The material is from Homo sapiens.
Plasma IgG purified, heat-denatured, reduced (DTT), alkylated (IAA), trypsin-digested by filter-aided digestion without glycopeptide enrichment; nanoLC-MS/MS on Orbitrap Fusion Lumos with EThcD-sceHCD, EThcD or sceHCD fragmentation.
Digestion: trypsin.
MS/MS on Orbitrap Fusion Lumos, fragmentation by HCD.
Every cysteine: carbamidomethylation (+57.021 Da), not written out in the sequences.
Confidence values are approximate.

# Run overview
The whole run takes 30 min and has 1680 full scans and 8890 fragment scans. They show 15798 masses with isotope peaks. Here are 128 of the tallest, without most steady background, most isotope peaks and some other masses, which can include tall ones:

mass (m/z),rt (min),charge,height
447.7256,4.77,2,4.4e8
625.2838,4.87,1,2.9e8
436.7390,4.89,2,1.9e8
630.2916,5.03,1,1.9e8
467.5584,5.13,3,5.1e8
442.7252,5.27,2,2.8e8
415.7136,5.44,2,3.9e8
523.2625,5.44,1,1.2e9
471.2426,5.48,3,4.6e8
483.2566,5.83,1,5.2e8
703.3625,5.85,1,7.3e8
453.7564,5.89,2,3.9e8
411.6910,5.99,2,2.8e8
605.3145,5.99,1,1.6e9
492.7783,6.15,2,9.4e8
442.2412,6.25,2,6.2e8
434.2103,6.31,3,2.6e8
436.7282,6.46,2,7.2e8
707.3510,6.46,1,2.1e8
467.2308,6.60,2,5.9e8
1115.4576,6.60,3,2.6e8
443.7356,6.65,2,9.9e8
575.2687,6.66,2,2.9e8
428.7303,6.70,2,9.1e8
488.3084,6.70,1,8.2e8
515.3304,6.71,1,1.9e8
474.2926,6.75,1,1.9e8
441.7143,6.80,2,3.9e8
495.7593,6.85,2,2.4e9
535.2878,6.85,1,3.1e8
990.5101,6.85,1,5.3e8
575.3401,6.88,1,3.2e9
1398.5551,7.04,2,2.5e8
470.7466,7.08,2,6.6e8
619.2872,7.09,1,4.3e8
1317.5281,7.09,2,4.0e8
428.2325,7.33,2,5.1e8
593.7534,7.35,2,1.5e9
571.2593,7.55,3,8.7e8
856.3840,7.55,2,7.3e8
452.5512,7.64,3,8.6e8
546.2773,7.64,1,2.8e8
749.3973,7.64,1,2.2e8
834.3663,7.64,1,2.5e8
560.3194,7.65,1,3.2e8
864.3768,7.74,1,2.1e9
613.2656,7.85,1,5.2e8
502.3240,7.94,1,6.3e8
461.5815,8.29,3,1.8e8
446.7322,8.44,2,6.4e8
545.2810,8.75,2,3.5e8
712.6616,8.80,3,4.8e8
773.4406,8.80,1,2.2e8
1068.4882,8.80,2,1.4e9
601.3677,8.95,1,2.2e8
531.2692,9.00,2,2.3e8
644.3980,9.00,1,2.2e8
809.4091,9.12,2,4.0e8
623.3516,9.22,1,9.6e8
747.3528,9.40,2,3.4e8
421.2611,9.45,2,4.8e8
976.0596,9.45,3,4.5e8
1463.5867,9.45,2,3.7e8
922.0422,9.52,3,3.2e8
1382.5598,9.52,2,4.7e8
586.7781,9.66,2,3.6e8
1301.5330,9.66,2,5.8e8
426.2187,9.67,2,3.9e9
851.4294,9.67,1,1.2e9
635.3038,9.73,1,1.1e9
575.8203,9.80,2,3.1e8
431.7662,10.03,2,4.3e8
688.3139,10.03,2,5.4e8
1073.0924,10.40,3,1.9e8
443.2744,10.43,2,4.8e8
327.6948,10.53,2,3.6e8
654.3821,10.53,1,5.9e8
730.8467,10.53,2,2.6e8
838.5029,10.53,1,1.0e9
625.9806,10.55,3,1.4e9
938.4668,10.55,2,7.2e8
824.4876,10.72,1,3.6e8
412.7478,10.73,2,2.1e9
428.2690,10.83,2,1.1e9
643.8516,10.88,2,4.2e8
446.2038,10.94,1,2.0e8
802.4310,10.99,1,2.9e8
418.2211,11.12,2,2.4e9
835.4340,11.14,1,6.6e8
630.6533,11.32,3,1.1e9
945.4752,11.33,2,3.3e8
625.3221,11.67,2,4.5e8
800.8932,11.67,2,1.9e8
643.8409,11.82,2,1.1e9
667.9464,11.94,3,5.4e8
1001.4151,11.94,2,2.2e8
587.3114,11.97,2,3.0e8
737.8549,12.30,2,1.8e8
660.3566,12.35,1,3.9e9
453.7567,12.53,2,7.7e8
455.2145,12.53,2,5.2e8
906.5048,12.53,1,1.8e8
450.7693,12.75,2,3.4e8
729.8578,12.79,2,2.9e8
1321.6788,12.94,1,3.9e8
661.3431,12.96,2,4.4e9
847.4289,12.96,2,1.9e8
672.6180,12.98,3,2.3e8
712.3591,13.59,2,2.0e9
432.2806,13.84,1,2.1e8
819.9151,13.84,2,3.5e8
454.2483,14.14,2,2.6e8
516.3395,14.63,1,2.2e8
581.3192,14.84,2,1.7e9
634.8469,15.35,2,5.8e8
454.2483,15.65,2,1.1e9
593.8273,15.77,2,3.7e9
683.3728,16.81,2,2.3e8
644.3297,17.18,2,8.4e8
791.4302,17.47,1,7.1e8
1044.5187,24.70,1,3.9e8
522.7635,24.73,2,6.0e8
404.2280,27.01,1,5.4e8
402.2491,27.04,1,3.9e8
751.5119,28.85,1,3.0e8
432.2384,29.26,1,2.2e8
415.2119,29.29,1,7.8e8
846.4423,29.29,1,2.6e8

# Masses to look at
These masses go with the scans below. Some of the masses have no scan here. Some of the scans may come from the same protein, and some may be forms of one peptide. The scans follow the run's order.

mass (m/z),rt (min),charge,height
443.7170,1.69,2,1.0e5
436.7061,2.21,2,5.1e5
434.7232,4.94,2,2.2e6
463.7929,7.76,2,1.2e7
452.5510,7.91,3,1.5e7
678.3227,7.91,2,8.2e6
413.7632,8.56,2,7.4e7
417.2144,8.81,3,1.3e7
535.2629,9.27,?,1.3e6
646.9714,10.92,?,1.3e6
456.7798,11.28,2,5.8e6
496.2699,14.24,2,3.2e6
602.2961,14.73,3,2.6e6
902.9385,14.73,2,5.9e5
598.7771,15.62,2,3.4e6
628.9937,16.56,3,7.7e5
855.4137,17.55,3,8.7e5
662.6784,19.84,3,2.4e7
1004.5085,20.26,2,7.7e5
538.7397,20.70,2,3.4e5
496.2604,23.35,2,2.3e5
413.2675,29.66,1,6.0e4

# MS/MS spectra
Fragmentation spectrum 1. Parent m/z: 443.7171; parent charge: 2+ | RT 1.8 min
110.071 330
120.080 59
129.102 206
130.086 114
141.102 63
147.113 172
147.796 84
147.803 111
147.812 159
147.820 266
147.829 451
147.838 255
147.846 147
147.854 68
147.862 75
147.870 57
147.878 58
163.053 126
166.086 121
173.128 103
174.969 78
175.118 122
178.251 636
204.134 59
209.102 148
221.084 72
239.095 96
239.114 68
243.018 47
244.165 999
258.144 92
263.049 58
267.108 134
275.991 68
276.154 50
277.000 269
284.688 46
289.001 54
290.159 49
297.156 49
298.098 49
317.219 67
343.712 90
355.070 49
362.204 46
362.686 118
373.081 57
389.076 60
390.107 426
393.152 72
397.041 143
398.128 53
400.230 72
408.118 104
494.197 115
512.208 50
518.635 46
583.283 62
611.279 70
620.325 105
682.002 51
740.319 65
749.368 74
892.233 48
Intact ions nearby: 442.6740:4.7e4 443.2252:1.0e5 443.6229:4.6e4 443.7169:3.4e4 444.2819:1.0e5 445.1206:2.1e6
Assigned peaks: H immonium = 110.07, y1-H2O = 129.10, y1-NH3 = 130.09, y1 = 147.11, a2 = 239.11, y2-H2O = 258.14, b2 = 267.11, y2 = 276.15, b4-H2O = 393.15, b5-H2O = 494.20, b5 = 512.21, a6 = 583.28, b6 = 611.28, y6 = 620.33, b7 = 740.32, y7 = 749.37
Top candidate: HEGSTVEK
Certainty: 98%
From: Immunoglobulin lambda-1 light chain (P0DOX8) (or a close relative)

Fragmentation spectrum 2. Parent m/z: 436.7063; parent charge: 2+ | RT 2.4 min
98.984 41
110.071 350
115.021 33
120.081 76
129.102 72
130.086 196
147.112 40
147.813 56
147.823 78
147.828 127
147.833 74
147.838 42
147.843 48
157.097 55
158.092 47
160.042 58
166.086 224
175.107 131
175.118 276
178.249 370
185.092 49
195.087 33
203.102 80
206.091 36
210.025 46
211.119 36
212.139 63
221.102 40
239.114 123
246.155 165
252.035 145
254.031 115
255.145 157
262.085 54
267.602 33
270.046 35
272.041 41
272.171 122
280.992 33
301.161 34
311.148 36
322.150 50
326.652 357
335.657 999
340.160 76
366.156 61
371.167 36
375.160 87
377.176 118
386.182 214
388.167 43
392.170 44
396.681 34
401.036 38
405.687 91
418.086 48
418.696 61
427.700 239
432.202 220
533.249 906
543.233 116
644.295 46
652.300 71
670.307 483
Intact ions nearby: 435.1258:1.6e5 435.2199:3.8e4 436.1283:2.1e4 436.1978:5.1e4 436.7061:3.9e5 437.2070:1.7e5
Assigned peaks: H immonium = 110.07, y1-NH3 = 158.09, a2 = 175.11, y1 = 175.12, b2-H2O = 185.09, b2 = 203.10, int TH-CO = 211.12, int TH-H2O = 221.10, int TH = 239.11, y2-NH3 = 255.15, int TC = 262.09, y2 = 272.17, b3-H2O = 322.15, y5-H2O²⁺ = 326.65, y5²⁺ = 335.66, b3 = 340.16, y6-H2O²⁺ = 377.18, y6²⁺ = 386.18, precursor-H2O²⁺ = 427.70, y3 = 432.20, y4 = 533.25, y5-H2O = 652.30, y5 = 670.31
Top candidate: TTHTCPR
Certainty: 99%
From: Immunoglobulin heavy constant gamma 3 (IGHG3, P01860)

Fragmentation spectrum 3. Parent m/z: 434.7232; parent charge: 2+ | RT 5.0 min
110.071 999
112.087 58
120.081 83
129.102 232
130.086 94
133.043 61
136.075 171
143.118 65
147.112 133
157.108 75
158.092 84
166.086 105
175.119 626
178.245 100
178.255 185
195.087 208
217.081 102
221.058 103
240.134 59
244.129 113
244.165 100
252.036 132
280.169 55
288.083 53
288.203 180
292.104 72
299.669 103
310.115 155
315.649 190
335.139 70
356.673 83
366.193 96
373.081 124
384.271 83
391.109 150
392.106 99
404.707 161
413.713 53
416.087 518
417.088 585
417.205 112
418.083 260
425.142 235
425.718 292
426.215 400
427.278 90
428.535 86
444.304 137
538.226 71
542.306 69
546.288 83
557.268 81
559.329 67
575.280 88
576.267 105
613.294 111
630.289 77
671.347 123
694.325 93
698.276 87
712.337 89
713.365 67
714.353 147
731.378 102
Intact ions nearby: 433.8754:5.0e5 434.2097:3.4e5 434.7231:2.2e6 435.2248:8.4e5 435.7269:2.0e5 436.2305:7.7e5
Assigned peaks: -
Top candidate: unassigned

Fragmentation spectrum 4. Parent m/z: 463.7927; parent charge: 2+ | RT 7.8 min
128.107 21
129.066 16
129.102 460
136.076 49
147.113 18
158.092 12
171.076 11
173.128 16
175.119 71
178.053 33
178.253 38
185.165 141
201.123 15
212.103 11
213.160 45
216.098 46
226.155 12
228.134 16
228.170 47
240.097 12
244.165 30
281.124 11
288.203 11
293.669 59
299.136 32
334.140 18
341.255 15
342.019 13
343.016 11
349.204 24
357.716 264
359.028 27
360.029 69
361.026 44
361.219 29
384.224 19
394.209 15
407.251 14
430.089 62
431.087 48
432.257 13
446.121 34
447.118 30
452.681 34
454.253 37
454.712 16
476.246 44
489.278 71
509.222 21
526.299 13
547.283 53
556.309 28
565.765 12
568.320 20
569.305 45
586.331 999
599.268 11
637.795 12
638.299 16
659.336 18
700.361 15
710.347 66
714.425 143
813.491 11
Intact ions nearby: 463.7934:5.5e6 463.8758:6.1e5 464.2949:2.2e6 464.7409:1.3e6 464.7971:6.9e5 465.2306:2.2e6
Assigned peaks: y1-NH3 = 158.09, int SL-CO = 173.13, y1 = 175.12, a2 = 185.17, int SL = 201.12, int PGG = 212.10, b2 = 213.16, int KP = 226.16, int VK = 228.17, y2 = 288.20, y6²⁺ = 293.67, int PGGS = 299.14, b3 = 341.26, y7-NH3²⁺ = 349.20, y7²⁺ = 357.72, y8²⁺ = 407.25, y4 = 432.26, y5 = 489.28, y6-H2O = 568.32, y6-NH3 = 569.31, y6 = 586.33, y7 = 714.43, y8 = 813.49
Top candidate: LVKPGGSLR
Certainty: 99%
From: Immunoglobulin heavy variable 3-21 (IGHV3-21, A0A0B4J1V1) (or a close relative)

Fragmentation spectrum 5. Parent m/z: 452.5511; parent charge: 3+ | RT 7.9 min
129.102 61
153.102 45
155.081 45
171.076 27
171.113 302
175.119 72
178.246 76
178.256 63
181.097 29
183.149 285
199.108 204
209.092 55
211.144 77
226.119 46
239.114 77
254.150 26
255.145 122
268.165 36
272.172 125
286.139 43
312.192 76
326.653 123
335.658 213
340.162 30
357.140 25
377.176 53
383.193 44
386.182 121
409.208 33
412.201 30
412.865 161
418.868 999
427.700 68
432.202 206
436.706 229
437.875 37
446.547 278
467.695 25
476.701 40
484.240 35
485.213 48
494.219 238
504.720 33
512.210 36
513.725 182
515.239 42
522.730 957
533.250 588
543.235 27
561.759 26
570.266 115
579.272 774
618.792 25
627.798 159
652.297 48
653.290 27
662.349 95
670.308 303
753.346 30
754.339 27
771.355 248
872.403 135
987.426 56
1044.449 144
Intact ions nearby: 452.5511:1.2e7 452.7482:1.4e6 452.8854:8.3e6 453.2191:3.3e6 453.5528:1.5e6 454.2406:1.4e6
Relative to scan 2, this peptide measures about 483.23 Da heavier. Shared peaks include scan 2's y1, y2, y3, y4, y5, y5²⁺ and y6²⁺.
Assigned peaks: a2 = 171.11, y1 = 175.12, b2-H2O = 181.10, int PL-CO = 183.15, b2 = 199.11, int PL = 211.14, int TH = 239.11, y2-NH3 = 255.15, int PLG = 268.17, y2 = 272.17, int LGD = 286.14, b3 = 312.19, y5-H2O²⁺ = 326.65, y5²⁺ = 335.66, int TTH = 340.16, y6-H2O²⁺ = 377.18, int PLGD = 383.19, y6²⁺ = 386.18, b8²⁺ = 412.20, y11³⁺ = 418.87, y7-H2O²⁺ = 427.70, y3 = 432.20, y7²⁺ = 436.71, precursor-H2O³⁺ = 446.55, b5 = 484.24, y8-H2O²⁺ = 485.21, y8²⁺ = 494.22, y9-H2O²⁺ = 513.73, y4-H2O = 515.24, y9²⁺ = 522.73, y4 = 533.25, y10-H2O²⁺ = 570.27, y10²⁺ = 579.27, y11-H2O²⁺ = 618.79, y11²⁺ = 627.80, y5-H2O = 652.30, y5 = 670.31, y6-H2O = 753.35, y6 = 771.36, y7 = 872.40, y8 = 987.43, y9 = 1044.45
Top candidate: TPLGDTTHTCPR
Certainty: 99%
From: Immunoglobulin heavy constant gamma 3 (IGHG3, P01860)

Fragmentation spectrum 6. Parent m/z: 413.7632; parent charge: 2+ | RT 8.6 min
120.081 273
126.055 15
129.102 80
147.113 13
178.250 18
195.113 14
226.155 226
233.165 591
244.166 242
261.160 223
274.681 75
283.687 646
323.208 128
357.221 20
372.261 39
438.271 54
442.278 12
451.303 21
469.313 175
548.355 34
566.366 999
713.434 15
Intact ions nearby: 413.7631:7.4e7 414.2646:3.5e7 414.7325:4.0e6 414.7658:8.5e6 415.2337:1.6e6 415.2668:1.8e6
Assigned peaks: F immonium = 120.08, y1-H2O = 129.10, y1 = 147.11, int PP = 195.11, y2-H2O = 226.16, a2 = 233.17, y2 = 244.17, b2 = 261.16, y5²⁺ = 283.69, int PPK = 323.21, y6²⁺ = 357.22, y3 = 372.26, y4-H2O = 451.30, y4 = 469.31, y5 = 566.37, y6 = 713.43
Top candidate: LFPPKPK
Certainty: 50%
Lower-ranked matches: IFPPKPK 50%
From: Immunoglobulin gamma-1 heavy chain (P0DOX5) (or a close relative)

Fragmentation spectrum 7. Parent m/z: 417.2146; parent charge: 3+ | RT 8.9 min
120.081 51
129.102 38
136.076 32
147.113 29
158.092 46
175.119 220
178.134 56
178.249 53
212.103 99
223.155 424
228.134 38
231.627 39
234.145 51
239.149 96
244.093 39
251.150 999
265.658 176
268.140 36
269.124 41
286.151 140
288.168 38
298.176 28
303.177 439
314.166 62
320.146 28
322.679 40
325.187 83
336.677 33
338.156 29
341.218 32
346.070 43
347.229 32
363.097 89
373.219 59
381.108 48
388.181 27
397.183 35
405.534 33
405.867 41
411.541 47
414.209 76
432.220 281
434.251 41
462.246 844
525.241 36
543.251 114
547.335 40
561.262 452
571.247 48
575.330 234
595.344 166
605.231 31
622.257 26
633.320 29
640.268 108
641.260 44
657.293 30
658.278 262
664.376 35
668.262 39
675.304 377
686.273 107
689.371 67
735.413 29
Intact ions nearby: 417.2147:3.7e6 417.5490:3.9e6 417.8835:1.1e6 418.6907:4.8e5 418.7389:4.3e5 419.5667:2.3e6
Assigned peaks: y1-NH3 = 158.09, y1 = 175.12, int PN = 212.10, a2 = 223.16, int NL = 228.13, b4²⁺ = 231.63, int NE = 244.09, b2 = 251.15, y2-NH3 = 286.15, b5²⁺ = 288.17, y2 = 303.18, int LPN = 325.19, b6-NH3²⁺ = 336.68, y5²⁺ = 338.16, precursor-NH3³⁺ = 411.54, y3-H2O = 414.21, y3 = 432.22, a4 = 434.25, b4 = 462.25, y4-H2O = 543.25, a5 = 547.34, y4 = 561.26, b5 = 575.33, y5-H2O = 657.29, y5-NH3 = 658.28, y5 = 675.30, b6 = 689.37
Top candidate: HLPNLNEEQR
Certainty: 99%
From: Immunoglobulin G-binding protein A (spa, P38507, Staphylococcus aureus), a common contaminant

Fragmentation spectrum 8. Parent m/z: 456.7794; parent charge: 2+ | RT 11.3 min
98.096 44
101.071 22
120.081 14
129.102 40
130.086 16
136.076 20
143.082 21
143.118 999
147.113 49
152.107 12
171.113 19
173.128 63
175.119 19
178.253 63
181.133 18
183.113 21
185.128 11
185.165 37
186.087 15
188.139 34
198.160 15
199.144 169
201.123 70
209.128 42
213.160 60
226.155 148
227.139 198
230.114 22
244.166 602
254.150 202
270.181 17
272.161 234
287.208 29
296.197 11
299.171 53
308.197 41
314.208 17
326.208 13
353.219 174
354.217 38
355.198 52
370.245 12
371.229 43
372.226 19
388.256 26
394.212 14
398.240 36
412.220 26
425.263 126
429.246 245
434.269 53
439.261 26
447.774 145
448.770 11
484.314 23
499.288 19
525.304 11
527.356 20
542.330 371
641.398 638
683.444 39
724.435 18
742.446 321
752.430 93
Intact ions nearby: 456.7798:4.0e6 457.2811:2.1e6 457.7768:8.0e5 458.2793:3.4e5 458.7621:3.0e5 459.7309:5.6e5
Assigned peaks: Q immonium = 101.07, y1-H2O = 129.10, y1-NH3 = 130.09, y1 = 147.11, y2-H2O = 226.16, y2-NH3 = 227.14, y2 = 244.17, int VAQ = 299.17, b3-H2O = 353.22, y3-H2O = 354.22, y3-NH3 = 355.20, b3 = 371.23, y3 = 372.23, precursor-H2O²⁺ = 447.77, y5-NH3 = 525.30, y5 = 542.33
Top candidate: EIKVAQPK
Certainty: 95%
From: Heterogeneous nuclear ribonucleoprotein D-like (HNRNPDL, O14979) (or a close relative)

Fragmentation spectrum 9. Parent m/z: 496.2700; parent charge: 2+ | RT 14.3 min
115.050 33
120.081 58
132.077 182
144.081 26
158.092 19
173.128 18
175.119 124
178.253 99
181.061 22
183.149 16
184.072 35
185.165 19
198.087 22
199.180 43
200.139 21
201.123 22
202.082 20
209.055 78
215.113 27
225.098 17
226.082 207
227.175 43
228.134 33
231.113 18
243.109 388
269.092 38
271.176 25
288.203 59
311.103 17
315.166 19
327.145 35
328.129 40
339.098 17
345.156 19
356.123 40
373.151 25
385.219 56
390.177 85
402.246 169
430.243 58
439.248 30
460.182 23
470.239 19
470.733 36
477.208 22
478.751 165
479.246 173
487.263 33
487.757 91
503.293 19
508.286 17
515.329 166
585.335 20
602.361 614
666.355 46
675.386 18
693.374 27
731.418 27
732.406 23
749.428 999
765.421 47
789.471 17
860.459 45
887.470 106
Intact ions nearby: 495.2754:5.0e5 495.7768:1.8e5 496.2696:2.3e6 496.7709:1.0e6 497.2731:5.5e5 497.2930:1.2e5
Assigned peaks: F immonium = 120.08, y1-NH3 = 158.09, int SL-CO = 173.13, y1 = 175.12, int LN-CO = 200.14, int SL = 201.12, a2 = 215.11, b2-H2O = 225.10, b2-NH3 = 226.08, int LN = 228.13, b2 = 243.11, y2-NH3 = 271.18, y2 = 288.20, int SLN = 315.17, b3-NH3 = 373.15, y3-NH3 = 385.22, b3 = 390.18, y3 = 402.25, y7-H2O²⁺ = 430.24, y7²⁺ = 439.25, b4-NH3 = 460.18, b4 = 477.21, precursor-H2O²⁺ = 487.26, precursor-NH3²⁺ = 487.76, y4 = 515.33, y5-NH3 = 585.34, y5 = 602.36, y6-H2O = 731.42, y6-NH3 = 732.41, y6 = 749.43, y7-NH3 = 860.46
Top candidate: NQFSLNLR
Certainty: 99%
From: Immunoglobulin delta heavy chain (P0DOX3)

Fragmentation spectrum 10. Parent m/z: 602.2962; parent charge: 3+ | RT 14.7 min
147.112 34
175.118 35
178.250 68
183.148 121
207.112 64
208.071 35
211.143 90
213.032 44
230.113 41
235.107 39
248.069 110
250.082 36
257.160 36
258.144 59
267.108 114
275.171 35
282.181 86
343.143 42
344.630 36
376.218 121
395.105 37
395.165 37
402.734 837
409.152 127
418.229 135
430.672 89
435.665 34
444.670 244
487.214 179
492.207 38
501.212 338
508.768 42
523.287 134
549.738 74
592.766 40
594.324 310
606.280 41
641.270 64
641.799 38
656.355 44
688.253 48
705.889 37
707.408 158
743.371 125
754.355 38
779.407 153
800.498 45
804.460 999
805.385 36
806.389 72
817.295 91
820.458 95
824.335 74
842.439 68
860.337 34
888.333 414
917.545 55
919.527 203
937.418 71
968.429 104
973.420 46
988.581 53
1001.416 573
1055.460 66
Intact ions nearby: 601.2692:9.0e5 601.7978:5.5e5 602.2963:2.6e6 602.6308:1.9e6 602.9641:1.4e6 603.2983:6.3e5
Assigned peaks: y1 = 147.11, int LP-CO = 183.15, int LP = 211.14, int TQ = 230.11, b2 = 248.07, y2-H2O = 257.16, y2-NH3 = 258.14, int HE = 267.11, y2 = 275.17, int ALP = 282.18, b6²⁺ = 344.63, y3 = 376.22, b3 = 395.11, int GHEA = 395.17, y7²⁺ = 402.73, b7²⁺ = 409.15, b8-H2O²⁺ = 435.67, b8²⁺ = 444.67, b9-H2O²⁺ = 492.21, b9²⁺ = 501.21, y4 = 523.29, b10²⁺ = 549.74, y5 = 594.32, b11²⁺ = 606.28, b12²⁺ = 641.80, y12²⁺ = 656.36, b6 = 688.25, y13²⁺ = 705.89, y6 = 707.41, y14²⁺ = 779.41, y7 = 804.46, b7 = 817.30, b8-CH4SO = 824.34, a8 = 860.34, b8 = 888.33, y8 = 917.55, b9-CH4SO = 937.42, a9 = 973.42, y9 = 988.58, b9 = 1001.42
Top candidate: SCM(ox)VGHEALPLAFTQK
Certainty: 99%
From: Immunoglobulin alpha-2 heavy chain (P0DOX2) (or a close relative)

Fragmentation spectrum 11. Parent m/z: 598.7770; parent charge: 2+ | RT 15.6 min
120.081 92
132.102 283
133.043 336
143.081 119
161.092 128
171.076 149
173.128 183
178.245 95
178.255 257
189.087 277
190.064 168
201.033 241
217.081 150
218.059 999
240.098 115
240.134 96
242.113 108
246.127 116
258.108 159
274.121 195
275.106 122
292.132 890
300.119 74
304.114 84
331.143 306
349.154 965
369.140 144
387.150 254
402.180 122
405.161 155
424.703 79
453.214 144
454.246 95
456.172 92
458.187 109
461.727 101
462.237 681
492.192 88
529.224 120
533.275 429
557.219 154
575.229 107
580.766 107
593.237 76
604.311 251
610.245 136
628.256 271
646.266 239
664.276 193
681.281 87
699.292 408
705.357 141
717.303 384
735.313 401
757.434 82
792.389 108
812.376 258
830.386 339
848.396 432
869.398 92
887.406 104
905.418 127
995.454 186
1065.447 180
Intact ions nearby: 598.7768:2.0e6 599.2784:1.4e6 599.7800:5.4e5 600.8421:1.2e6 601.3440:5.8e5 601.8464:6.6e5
Assigned peaks: y1 = 132.10, C(cam) immonium = 133.04, int AA = 143.08, a2 = 161.09, b2-H2O = 171.08, b2 = 189.09, int GC-CO = 190.06, int SE = 217.08, int GC = 218.06, b3-H2O = 258.11, y2-H2O = 274.12, y2 = 292.13, int SES = 304.11, y3-H2O = 331.14, y3 = 349.15, b4-H2O = 387.15, int ALGC = 402.18, b4 = 405.16, y4 = 462.24, b5 = 492.19, y5 = 533.28, b6-H2O = 575.23, b6 = 593.24, y6 = 604.31, b7-H2O = 646.27, b7 = 664.28, y7 = 705.36, b8-H2O = 717.30, b8 = 735.31, y8 = 792.39, b9-H2O = 830.39, b9 = 848.40, b10-H2O = 887.41, b10 = 905.42, b11 = 1065.45
Top candidate: STSESTAALGCL
Certainty: 99%
From: Immunoglobulin heavy constant gamma 2 (IGHG2, P01859) (or a close relative)

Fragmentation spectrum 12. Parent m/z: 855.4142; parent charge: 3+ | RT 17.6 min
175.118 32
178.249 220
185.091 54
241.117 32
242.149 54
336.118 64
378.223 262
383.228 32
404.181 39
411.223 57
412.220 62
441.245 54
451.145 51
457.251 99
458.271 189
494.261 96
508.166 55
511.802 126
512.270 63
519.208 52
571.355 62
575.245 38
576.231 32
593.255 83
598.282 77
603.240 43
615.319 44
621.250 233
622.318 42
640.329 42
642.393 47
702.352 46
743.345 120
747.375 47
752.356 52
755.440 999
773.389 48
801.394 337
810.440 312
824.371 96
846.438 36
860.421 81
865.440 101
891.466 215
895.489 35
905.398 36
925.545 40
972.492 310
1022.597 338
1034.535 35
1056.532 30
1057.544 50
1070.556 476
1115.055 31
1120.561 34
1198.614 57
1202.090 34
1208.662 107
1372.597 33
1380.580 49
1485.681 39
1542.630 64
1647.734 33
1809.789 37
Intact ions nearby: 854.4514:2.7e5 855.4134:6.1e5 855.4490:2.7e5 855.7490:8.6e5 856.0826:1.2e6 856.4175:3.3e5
Assigned peaks: y1 = 175.12, b5 = 412.22, b7-H2O = 622.32, b7 = 640.33, y15-NH3²⁺ = 860.42, b11-H2O = 1034.54
Top candidate: VPTGGVEEGLLERHSN(deam)GSQSQHSR with an M+2 precursor
Certainty: 25%
Lower-ranked matches: VPTGGVEEGLLERHSNGSQ(deam)SQHSR with an M+2 precursor 15%; VPTGGVEEGLLERHSNGSQSQ(deam)HSR with an M+2 precursor 15%; something else 45%
From: Immunoglobulin delta heavy chain (P0DOX3) (or a close relative), if the peptide is right

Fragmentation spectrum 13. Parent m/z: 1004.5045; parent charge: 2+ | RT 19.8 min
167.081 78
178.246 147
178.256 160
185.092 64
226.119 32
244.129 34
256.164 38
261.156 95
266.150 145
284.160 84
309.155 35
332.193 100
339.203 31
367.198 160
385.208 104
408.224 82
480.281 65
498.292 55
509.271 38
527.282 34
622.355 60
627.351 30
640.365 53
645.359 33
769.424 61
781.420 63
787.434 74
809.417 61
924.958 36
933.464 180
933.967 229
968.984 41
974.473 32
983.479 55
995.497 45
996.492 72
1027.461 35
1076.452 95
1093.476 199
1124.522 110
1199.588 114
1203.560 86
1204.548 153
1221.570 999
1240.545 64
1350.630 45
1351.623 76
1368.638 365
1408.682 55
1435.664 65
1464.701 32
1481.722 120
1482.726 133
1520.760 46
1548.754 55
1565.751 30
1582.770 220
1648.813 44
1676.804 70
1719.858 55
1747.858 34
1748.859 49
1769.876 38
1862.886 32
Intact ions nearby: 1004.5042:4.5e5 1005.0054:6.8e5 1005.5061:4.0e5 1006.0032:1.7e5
Assigned peaks: int PS-H2O = 167.08, int PS = 185.09, y2-NH3 = 244.13, y2 = 261.16, int PSV-H2O = 266.15, int PSV = 284.16, b4-H2O = 309.16, y3 = 332.19, int PSVT = 385.21, b5-H2O = 408.22, int PSVTL = 498.29, b6-H2O = 509.27, b6 = 527.28, b7-H2O = 622.36, b7 = 640.37, int PSVTLF = 645.36, b8-H2O = 769.42, b8 = 787.43, y17-NH3²⁺ = 924.96, y17²⁺ = 933.46, y17²⁺ 13C = 933.97, y18²⁺ = 968.98, precursor-H2O²⁺ = 995.50, y9 = 1027.46, y10 = 1124.52, y11-H2O = 1203.56, y11-NH3 = 1204.55, y11 = 1221.57, y12-H2O = 1350.63, y12-NH3 = 1351.62, y12 = 1368.64, b14 = 1435.66, y13-NH3 = 1464.70, y13 = 1481.72, y13 13C = 1482.73, a15 = 1520.76, b15 = 1548.75, y14-NH3 = 1565.75, y14 = 1582.77, a16 = 1648.81, b16 = 1676.80, a17 = 1719.86, b17 = 1747.86, b17 13C = 1748.86
Top candidate: AAPSVTLFPPSSEELQANK plus a sodium ion in place of a proton (+21.982 Da), site not determined
Certainty: 90%
From: Immunoglobulin lambda constant 2 (IGLC2, P0DOY2) (or a close relative)

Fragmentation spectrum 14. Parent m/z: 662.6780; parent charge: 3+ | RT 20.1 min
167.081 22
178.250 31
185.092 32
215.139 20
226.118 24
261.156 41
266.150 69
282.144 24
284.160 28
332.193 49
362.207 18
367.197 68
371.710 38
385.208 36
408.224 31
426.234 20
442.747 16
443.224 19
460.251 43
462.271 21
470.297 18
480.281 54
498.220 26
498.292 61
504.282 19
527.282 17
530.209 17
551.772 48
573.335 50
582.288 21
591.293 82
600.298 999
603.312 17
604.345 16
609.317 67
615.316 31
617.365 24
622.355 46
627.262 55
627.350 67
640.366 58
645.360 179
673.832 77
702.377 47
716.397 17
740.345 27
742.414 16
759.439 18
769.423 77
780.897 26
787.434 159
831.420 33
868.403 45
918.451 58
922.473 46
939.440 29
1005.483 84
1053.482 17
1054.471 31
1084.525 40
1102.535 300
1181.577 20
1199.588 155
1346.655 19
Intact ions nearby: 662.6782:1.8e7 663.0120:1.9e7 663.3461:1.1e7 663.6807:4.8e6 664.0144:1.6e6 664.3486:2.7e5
Relative to scan 13, the neutral mass is about 21.98 Da lighter. Recurring here: that scan's b6, b7, b8, y2 and y3. Shifted by that mass, divided by the ion's charge: scan 13's y9 to 1005.48, y10 to 1102.54, y11 to 1199.59, y12 to 1346.66, y17²⁺ to 922.47.
Assigned peaks: int PS-H2O = 167.08, int PS = 185.09, int TL = 215.14, y2 = 261.16, int PSV-H2O = 266.15, int PPS = 282.14, int PSV = 284.16, y3 = 332.19, int TLF = 362.21, int PSVT = 385.21, b5-H2O = 408.22, b5 = 426.23, y4-NH3 = 443.22, y4 = 460.25, int PPSSE = 498.22, int PSVTL = 498.29, b6 = 527.28, int PSSEE = 530.21, y10²⁺ = 551.77, y5 = 573.34, y11-H2O²⁺ = 591.29, y11²⁺ = 600.30, y17³⁺ = 615.32, b7-H2O = 622.36, int PPSSEE = 627.26, b7 = 640.37, int PSVTLF = 645.36, y12²⁺ = 673.83, y6 = 702.38, a8 = 759.44, b8-H2O = 769.42, y14²⁺ = 780.90, b8 = 787.43, y7 = 831.42, y8 = 918.45, y17²⁺ = 922.47, y9 = 1005.48, y10-H2O = 1084.53, y10 = 1102.54, y11-H2O = 1181.58, y11 = 1199.59, y12 = 1346.66
Top candidate: AAPSVTLFPPSSEELQANK
Certainty: 99%
From: Immunoglobulin lambda constant 2 (IGLC2, P0DOY2) (or a close relative)

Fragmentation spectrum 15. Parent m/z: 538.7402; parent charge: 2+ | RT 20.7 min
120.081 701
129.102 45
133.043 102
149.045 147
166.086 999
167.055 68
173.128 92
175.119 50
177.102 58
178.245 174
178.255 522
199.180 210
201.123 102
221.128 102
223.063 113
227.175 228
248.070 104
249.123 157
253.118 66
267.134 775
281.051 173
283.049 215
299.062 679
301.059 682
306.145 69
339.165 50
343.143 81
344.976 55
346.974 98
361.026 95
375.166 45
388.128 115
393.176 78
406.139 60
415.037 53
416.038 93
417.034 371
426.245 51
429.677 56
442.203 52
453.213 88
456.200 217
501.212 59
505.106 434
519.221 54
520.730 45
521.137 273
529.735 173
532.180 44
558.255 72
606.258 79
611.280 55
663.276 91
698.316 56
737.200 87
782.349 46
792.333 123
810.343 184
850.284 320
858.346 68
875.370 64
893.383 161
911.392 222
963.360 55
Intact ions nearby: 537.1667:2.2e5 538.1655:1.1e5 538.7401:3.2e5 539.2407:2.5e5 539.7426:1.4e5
Assigned peaks: F immonium = 120.08, C(cam) immonium = 133.04, y1 = 166.09, a2 = 173.13, b2 = 201.12, y2-H2O = 249.12, y2 = 267.13, int GFT = 306.15, b3-H2O = 343.14, int SGFT = 393.18, int SCSA = 406.14, y4-H2O = 453.21, b5-H2O = 501.21, b5 = 519.22, precursor-H2O²⁺ = 529.74, y5 = 558.26, b6 = 606.26, y6-H2O = 611.28, b7 = 663.28, y7-H2O = 698.32, a8 = 782.35, b8-H2O = 792.33, b8 = 810.34, y8-H2O = 858.35, b9-H2O = 893.38, b9 = 911.39
Top candidate: LSCSASGFTF
Certainty: 99%
From: Immunoglobulin heavy variable 3-64D (IGHV3-64D, A0A0J9YX35)

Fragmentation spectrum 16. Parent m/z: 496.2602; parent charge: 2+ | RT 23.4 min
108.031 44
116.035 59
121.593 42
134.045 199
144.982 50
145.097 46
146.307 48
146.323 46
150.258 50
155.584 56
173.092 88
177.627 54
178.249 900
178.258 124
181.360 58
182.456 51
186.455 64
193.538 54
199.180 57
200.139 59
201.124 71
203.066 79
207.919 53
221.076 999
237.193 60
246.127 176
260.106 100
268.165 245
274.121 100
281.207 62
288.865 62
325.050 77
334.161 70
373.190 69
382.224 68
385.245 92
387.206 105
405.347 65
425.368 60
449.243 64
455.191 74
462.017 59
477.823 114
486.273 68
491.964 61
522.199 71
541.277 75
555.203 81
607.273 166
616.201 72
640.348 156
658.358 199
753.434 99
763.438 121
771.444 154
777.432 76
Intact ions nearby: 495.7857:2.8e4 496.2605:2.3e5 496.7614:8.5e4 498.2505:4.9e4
Assigned peaks: y1-H2O = 116.04, y1 = 134.05, a2 = 145.10, b2 = 173.09, int IS = 201.12, y2-H2O = 203.07, y2 = 221.08, int CL-CO = 246.13, int VC = 260.11, b3-H2O = 268.17, int CL = 274.12, y3 = 334.16, int LVC = 373.19, b4 = 385.25, int CLI = 387.21, int LVCL = 486.27, y5 = 607.27, b6-H2O = 640.35, b6 = 658.36, b7-H2O = 753.43, b7 = 771.44
Top candidate: ATLVCLISD
Certainty: 99%
From: Immunoglobulin lambda-1 light chain (P0DOX8) (or a close relative)

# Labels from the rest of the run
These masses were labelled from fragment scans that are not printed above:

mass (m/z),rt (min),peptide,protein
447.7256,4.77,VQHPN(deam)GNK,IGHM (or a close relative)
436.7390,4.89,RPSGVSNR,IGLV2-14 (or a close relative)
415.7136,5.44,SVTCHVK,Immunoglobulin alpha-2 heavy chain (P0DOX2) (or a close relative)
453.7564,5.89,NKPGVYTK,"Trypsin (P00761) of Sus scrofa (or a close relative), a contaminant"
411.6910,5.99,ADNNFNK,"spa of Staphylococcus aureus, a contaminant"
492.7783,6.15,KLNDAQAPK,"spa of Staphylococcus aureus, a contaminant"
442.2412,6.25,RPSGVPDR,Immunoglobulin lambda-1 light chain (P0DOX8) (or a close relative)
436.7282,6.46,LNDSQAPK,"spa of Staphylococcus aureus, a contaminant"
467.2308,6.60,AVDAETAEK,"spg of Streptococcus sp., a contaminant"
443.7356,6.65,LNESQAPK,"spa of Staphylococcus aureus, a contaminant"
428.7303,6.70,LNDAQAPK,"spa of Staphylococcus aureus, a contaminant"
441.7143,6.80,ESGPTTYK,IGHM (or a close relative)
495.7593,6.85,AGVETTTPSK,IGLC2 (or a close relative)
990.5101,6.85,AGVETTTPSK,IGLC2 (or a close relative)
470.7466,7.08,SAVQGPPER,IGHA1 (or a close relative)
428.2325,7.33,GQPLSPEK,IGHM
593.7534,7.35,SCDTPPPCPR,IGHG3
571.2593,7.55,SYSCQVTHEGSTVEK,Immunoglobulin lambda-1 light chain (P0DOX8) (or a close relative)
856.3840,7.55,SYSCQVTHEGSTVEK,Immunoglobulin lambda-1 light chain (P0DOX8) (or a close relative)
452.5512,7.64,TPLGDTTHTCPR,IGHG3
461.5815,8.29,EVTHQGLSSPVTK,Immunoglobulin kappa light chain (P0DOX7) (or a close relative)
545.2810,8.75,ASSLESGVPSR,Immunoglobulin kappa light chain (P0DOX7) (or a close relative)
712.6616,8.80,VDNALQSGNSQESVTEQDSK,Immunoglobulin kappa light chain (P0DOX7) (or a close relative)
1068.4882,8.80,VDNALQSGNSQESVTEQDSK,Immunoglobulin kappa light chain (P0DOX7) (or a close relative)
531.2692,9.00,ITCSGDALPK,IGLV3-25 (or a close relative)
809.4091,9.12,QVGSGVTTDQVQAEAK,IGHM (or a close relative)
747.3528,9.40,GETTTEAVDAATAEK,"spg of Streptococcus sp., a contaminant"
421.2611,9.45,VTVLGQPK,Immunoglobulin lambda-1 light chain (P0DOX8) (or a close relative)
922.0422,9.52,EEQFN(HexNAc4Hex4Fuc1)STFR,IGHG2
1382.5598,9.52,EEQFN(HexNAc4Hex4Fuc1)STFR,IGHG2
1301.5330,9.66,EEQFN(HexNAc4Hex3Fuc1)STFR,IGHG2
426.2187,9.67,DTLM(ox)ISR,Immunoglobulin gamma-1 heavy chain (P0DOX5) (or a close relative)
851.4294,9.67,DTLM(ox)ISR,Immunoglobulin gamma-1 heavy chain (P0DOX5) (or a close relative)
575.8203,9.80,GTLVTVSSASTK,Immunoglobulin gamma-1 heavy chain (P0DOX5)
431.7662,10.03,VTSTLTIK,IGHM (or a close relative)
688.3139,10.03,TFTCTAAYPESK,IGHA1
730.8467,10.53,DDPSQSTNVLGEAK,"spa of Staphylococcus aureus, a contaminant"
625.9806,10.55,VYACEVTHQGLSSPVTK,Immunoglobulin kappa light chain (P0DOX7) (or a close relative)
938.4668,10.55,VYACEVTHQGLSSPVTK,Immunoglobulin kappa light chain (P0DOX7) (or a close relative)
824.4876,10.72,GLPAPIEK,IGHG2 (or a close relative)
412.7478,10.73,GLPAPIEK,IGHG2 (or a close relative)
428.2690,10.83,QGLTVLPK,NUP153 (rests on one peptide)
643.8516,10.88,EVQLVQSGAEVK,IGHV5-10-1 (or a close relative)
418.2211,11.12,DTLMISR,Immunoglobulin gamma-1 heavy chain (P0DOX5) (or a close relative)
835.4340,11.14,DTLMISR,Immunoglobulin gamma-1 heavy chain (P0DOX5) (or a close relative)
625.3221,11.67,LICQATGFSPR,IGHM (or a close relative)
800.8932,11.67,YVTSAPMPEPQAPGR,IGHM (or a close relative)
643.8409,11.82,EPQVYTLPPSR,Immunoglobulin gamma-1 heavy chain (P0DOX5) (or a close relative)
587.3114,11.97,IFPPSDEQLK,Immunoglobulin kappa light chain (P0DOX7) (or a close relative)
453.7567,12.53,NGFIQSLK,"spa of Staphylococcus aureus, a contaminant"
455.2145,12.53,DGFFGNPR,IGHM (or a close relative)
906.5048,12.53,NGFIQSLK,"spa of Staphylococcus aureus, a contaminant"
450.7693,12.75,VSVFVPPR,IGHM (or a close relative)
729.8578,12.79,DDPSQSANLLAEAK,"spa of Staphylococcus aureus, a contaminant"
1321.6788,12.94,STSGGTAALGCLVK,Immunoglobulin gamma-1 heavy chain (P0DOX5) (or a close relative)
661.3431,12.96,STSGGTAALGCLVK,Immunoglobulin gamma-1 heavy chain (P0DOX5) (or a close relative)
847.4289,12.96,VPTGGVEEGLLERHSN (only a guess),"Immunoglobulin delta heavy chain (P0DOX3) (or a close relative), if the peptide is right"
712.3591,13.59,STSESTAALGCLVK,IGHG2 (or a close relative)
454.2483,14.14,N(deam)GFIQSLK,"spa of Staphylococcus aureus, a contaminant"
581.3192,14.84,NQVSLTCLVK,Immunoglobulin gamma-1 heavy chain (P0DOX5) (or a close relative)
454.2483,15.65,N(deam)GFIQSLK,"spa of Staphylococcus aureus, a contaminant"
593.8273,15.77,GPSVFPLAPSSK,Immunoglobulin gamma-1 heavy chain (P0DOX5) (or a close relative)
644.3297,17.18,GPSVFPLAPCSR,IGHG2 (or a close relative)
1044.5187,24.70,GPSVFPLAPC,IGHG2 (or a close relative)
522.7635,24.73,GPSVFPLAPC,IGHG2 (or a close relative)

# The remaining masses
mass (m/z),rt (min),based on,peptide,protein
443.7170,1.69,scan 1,HEGSTVEK,Immunoglobulin lambda-1 light chain (P0DOX8) (or a close relative)
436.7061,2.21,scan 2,TTHTCPR,IGHG3
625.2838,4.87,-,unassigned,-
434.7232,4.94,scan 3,unassigned,-
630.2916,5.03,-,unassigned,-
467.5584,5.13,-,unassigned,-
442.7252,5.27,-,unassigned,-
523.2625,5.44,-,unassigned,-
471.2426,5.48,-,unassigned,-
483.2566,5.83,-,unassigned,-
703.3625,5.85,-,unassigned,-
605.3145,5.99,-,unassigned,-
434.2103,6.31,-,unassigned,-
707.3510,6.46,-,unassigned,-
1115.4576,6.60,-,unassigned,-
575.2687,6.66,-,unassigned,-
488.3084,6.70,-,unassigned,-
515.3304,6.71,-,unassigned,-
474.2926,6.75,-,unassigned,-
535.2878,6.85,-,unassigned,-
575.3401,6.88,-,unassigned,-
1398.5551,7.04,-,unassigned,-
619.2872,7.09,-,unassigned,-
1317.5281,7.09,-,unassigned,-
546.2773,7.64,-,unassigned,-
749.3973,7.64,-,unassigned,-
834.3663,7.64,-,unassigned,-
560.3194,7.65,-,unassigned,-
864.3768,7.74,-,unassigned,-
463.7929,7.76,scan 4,LVKPGGSLR,IGHV3-21 (or a close relative)
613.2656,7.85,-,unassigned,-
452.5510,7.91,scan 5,TPLGDTTHTCPR,IGHG3
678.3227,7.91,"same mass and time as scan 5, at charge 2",TPLGDTTHTCPR,IGHG3
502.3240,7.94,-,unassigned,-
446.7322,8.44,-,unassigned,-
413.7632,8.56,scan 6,LFPPKPK (I or L uncertain),Immunoglobulin gamma-1 heavy chain (P0DOX5) (or a close relative)
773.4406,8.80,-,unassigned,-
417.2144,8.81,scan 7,HLPNLNEEQR,"spa of Staphylococcus aureus, a contaminant"
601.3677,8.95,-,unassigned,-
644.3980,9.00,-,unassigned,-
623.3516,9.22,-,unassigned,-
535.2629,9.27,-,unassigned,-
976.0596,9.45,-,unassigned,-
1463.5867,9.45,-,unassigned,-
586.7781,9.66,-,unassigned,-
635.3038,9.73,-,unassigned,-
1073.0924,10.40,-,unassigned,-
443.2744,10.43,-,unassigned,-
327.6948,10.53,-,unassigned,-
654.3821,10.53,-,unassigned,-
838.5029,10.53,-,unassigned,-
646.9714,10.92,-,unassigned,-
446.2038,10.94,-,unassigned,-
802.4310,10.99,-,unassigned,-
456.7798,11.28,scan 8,EIKVAQPK,HNRNPDL (or a close relative)
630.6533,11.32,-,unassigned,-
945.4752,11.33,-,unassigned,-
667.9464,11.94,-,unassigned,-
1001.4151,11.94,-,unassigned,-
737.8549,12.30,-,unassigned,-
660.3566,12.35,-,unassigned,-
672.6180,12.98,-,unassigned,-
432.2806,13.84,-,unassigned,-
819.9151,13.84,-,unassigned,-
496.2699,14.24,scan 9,NQFSLNLR,Immunoglobulin delta heavy chain (P0DOX3)
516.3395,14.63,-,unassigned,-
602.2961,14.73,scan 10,SCM(ox)VGHEALPLAFTQK,Immunoglobulin alpha-2 heavy chain (P0DOX2) (or a close relative)
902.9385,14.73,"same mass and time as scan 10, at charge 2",SCM(ox)VGHEALPLAFTQK,Immunoglobulin alpha-2 heavy chain (P0DOX2) (or a close relative)
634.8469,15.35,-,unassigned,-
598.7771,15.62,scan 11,STSESTAALGCL,IGHG2 (or a close relative)
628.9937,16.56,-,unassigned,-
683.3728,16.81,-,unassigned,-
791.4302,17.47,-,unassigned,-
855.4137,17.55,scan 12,VPTGGVEEGLLERHSN(deam)GSQSQHSR with an M+2 precursor (only a guess),"Immunoglobulin delta heavy chain (P0DOX3) (or a close relative), if the peptide is right"
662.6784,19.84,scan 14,AAPSVTLFPPSSEELQANK,IGLC2 (or a close relative)
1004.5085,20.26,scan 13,"AAPSVTLFPPSSEELQANK and a sodium ion in place of a proton (+21.982 Da), position not fixed by the fragments",IGLC2 (or a close relative)
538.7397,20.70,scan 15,LSCSASGFTF,IGHV3-64D
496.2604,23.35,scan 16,ATLVCLISD,Immunoglobulin lambda-1 light chain (P0DOX8) (or a close relative)
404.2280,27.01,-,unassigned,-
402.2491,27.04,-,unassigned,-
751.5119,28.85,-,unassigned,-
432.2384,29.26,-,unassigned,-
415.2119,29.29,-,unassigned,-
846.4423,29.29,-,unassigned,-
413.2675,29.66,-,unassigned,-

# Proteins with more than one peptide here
- Scans 1 and 16: 2 peptides of Immunoglobulin lambda-1 light chain (P0DOX8). These scans cover residues 134-142 and 201-208 of its 216 residues. Each could also come from a close relative.
- Scans 2 and 5: 2 peptides of Immunoglobulin heavy constant gamma 3 (IGHG3, P01860). These scans cover residues 102-113 of its 446 residues.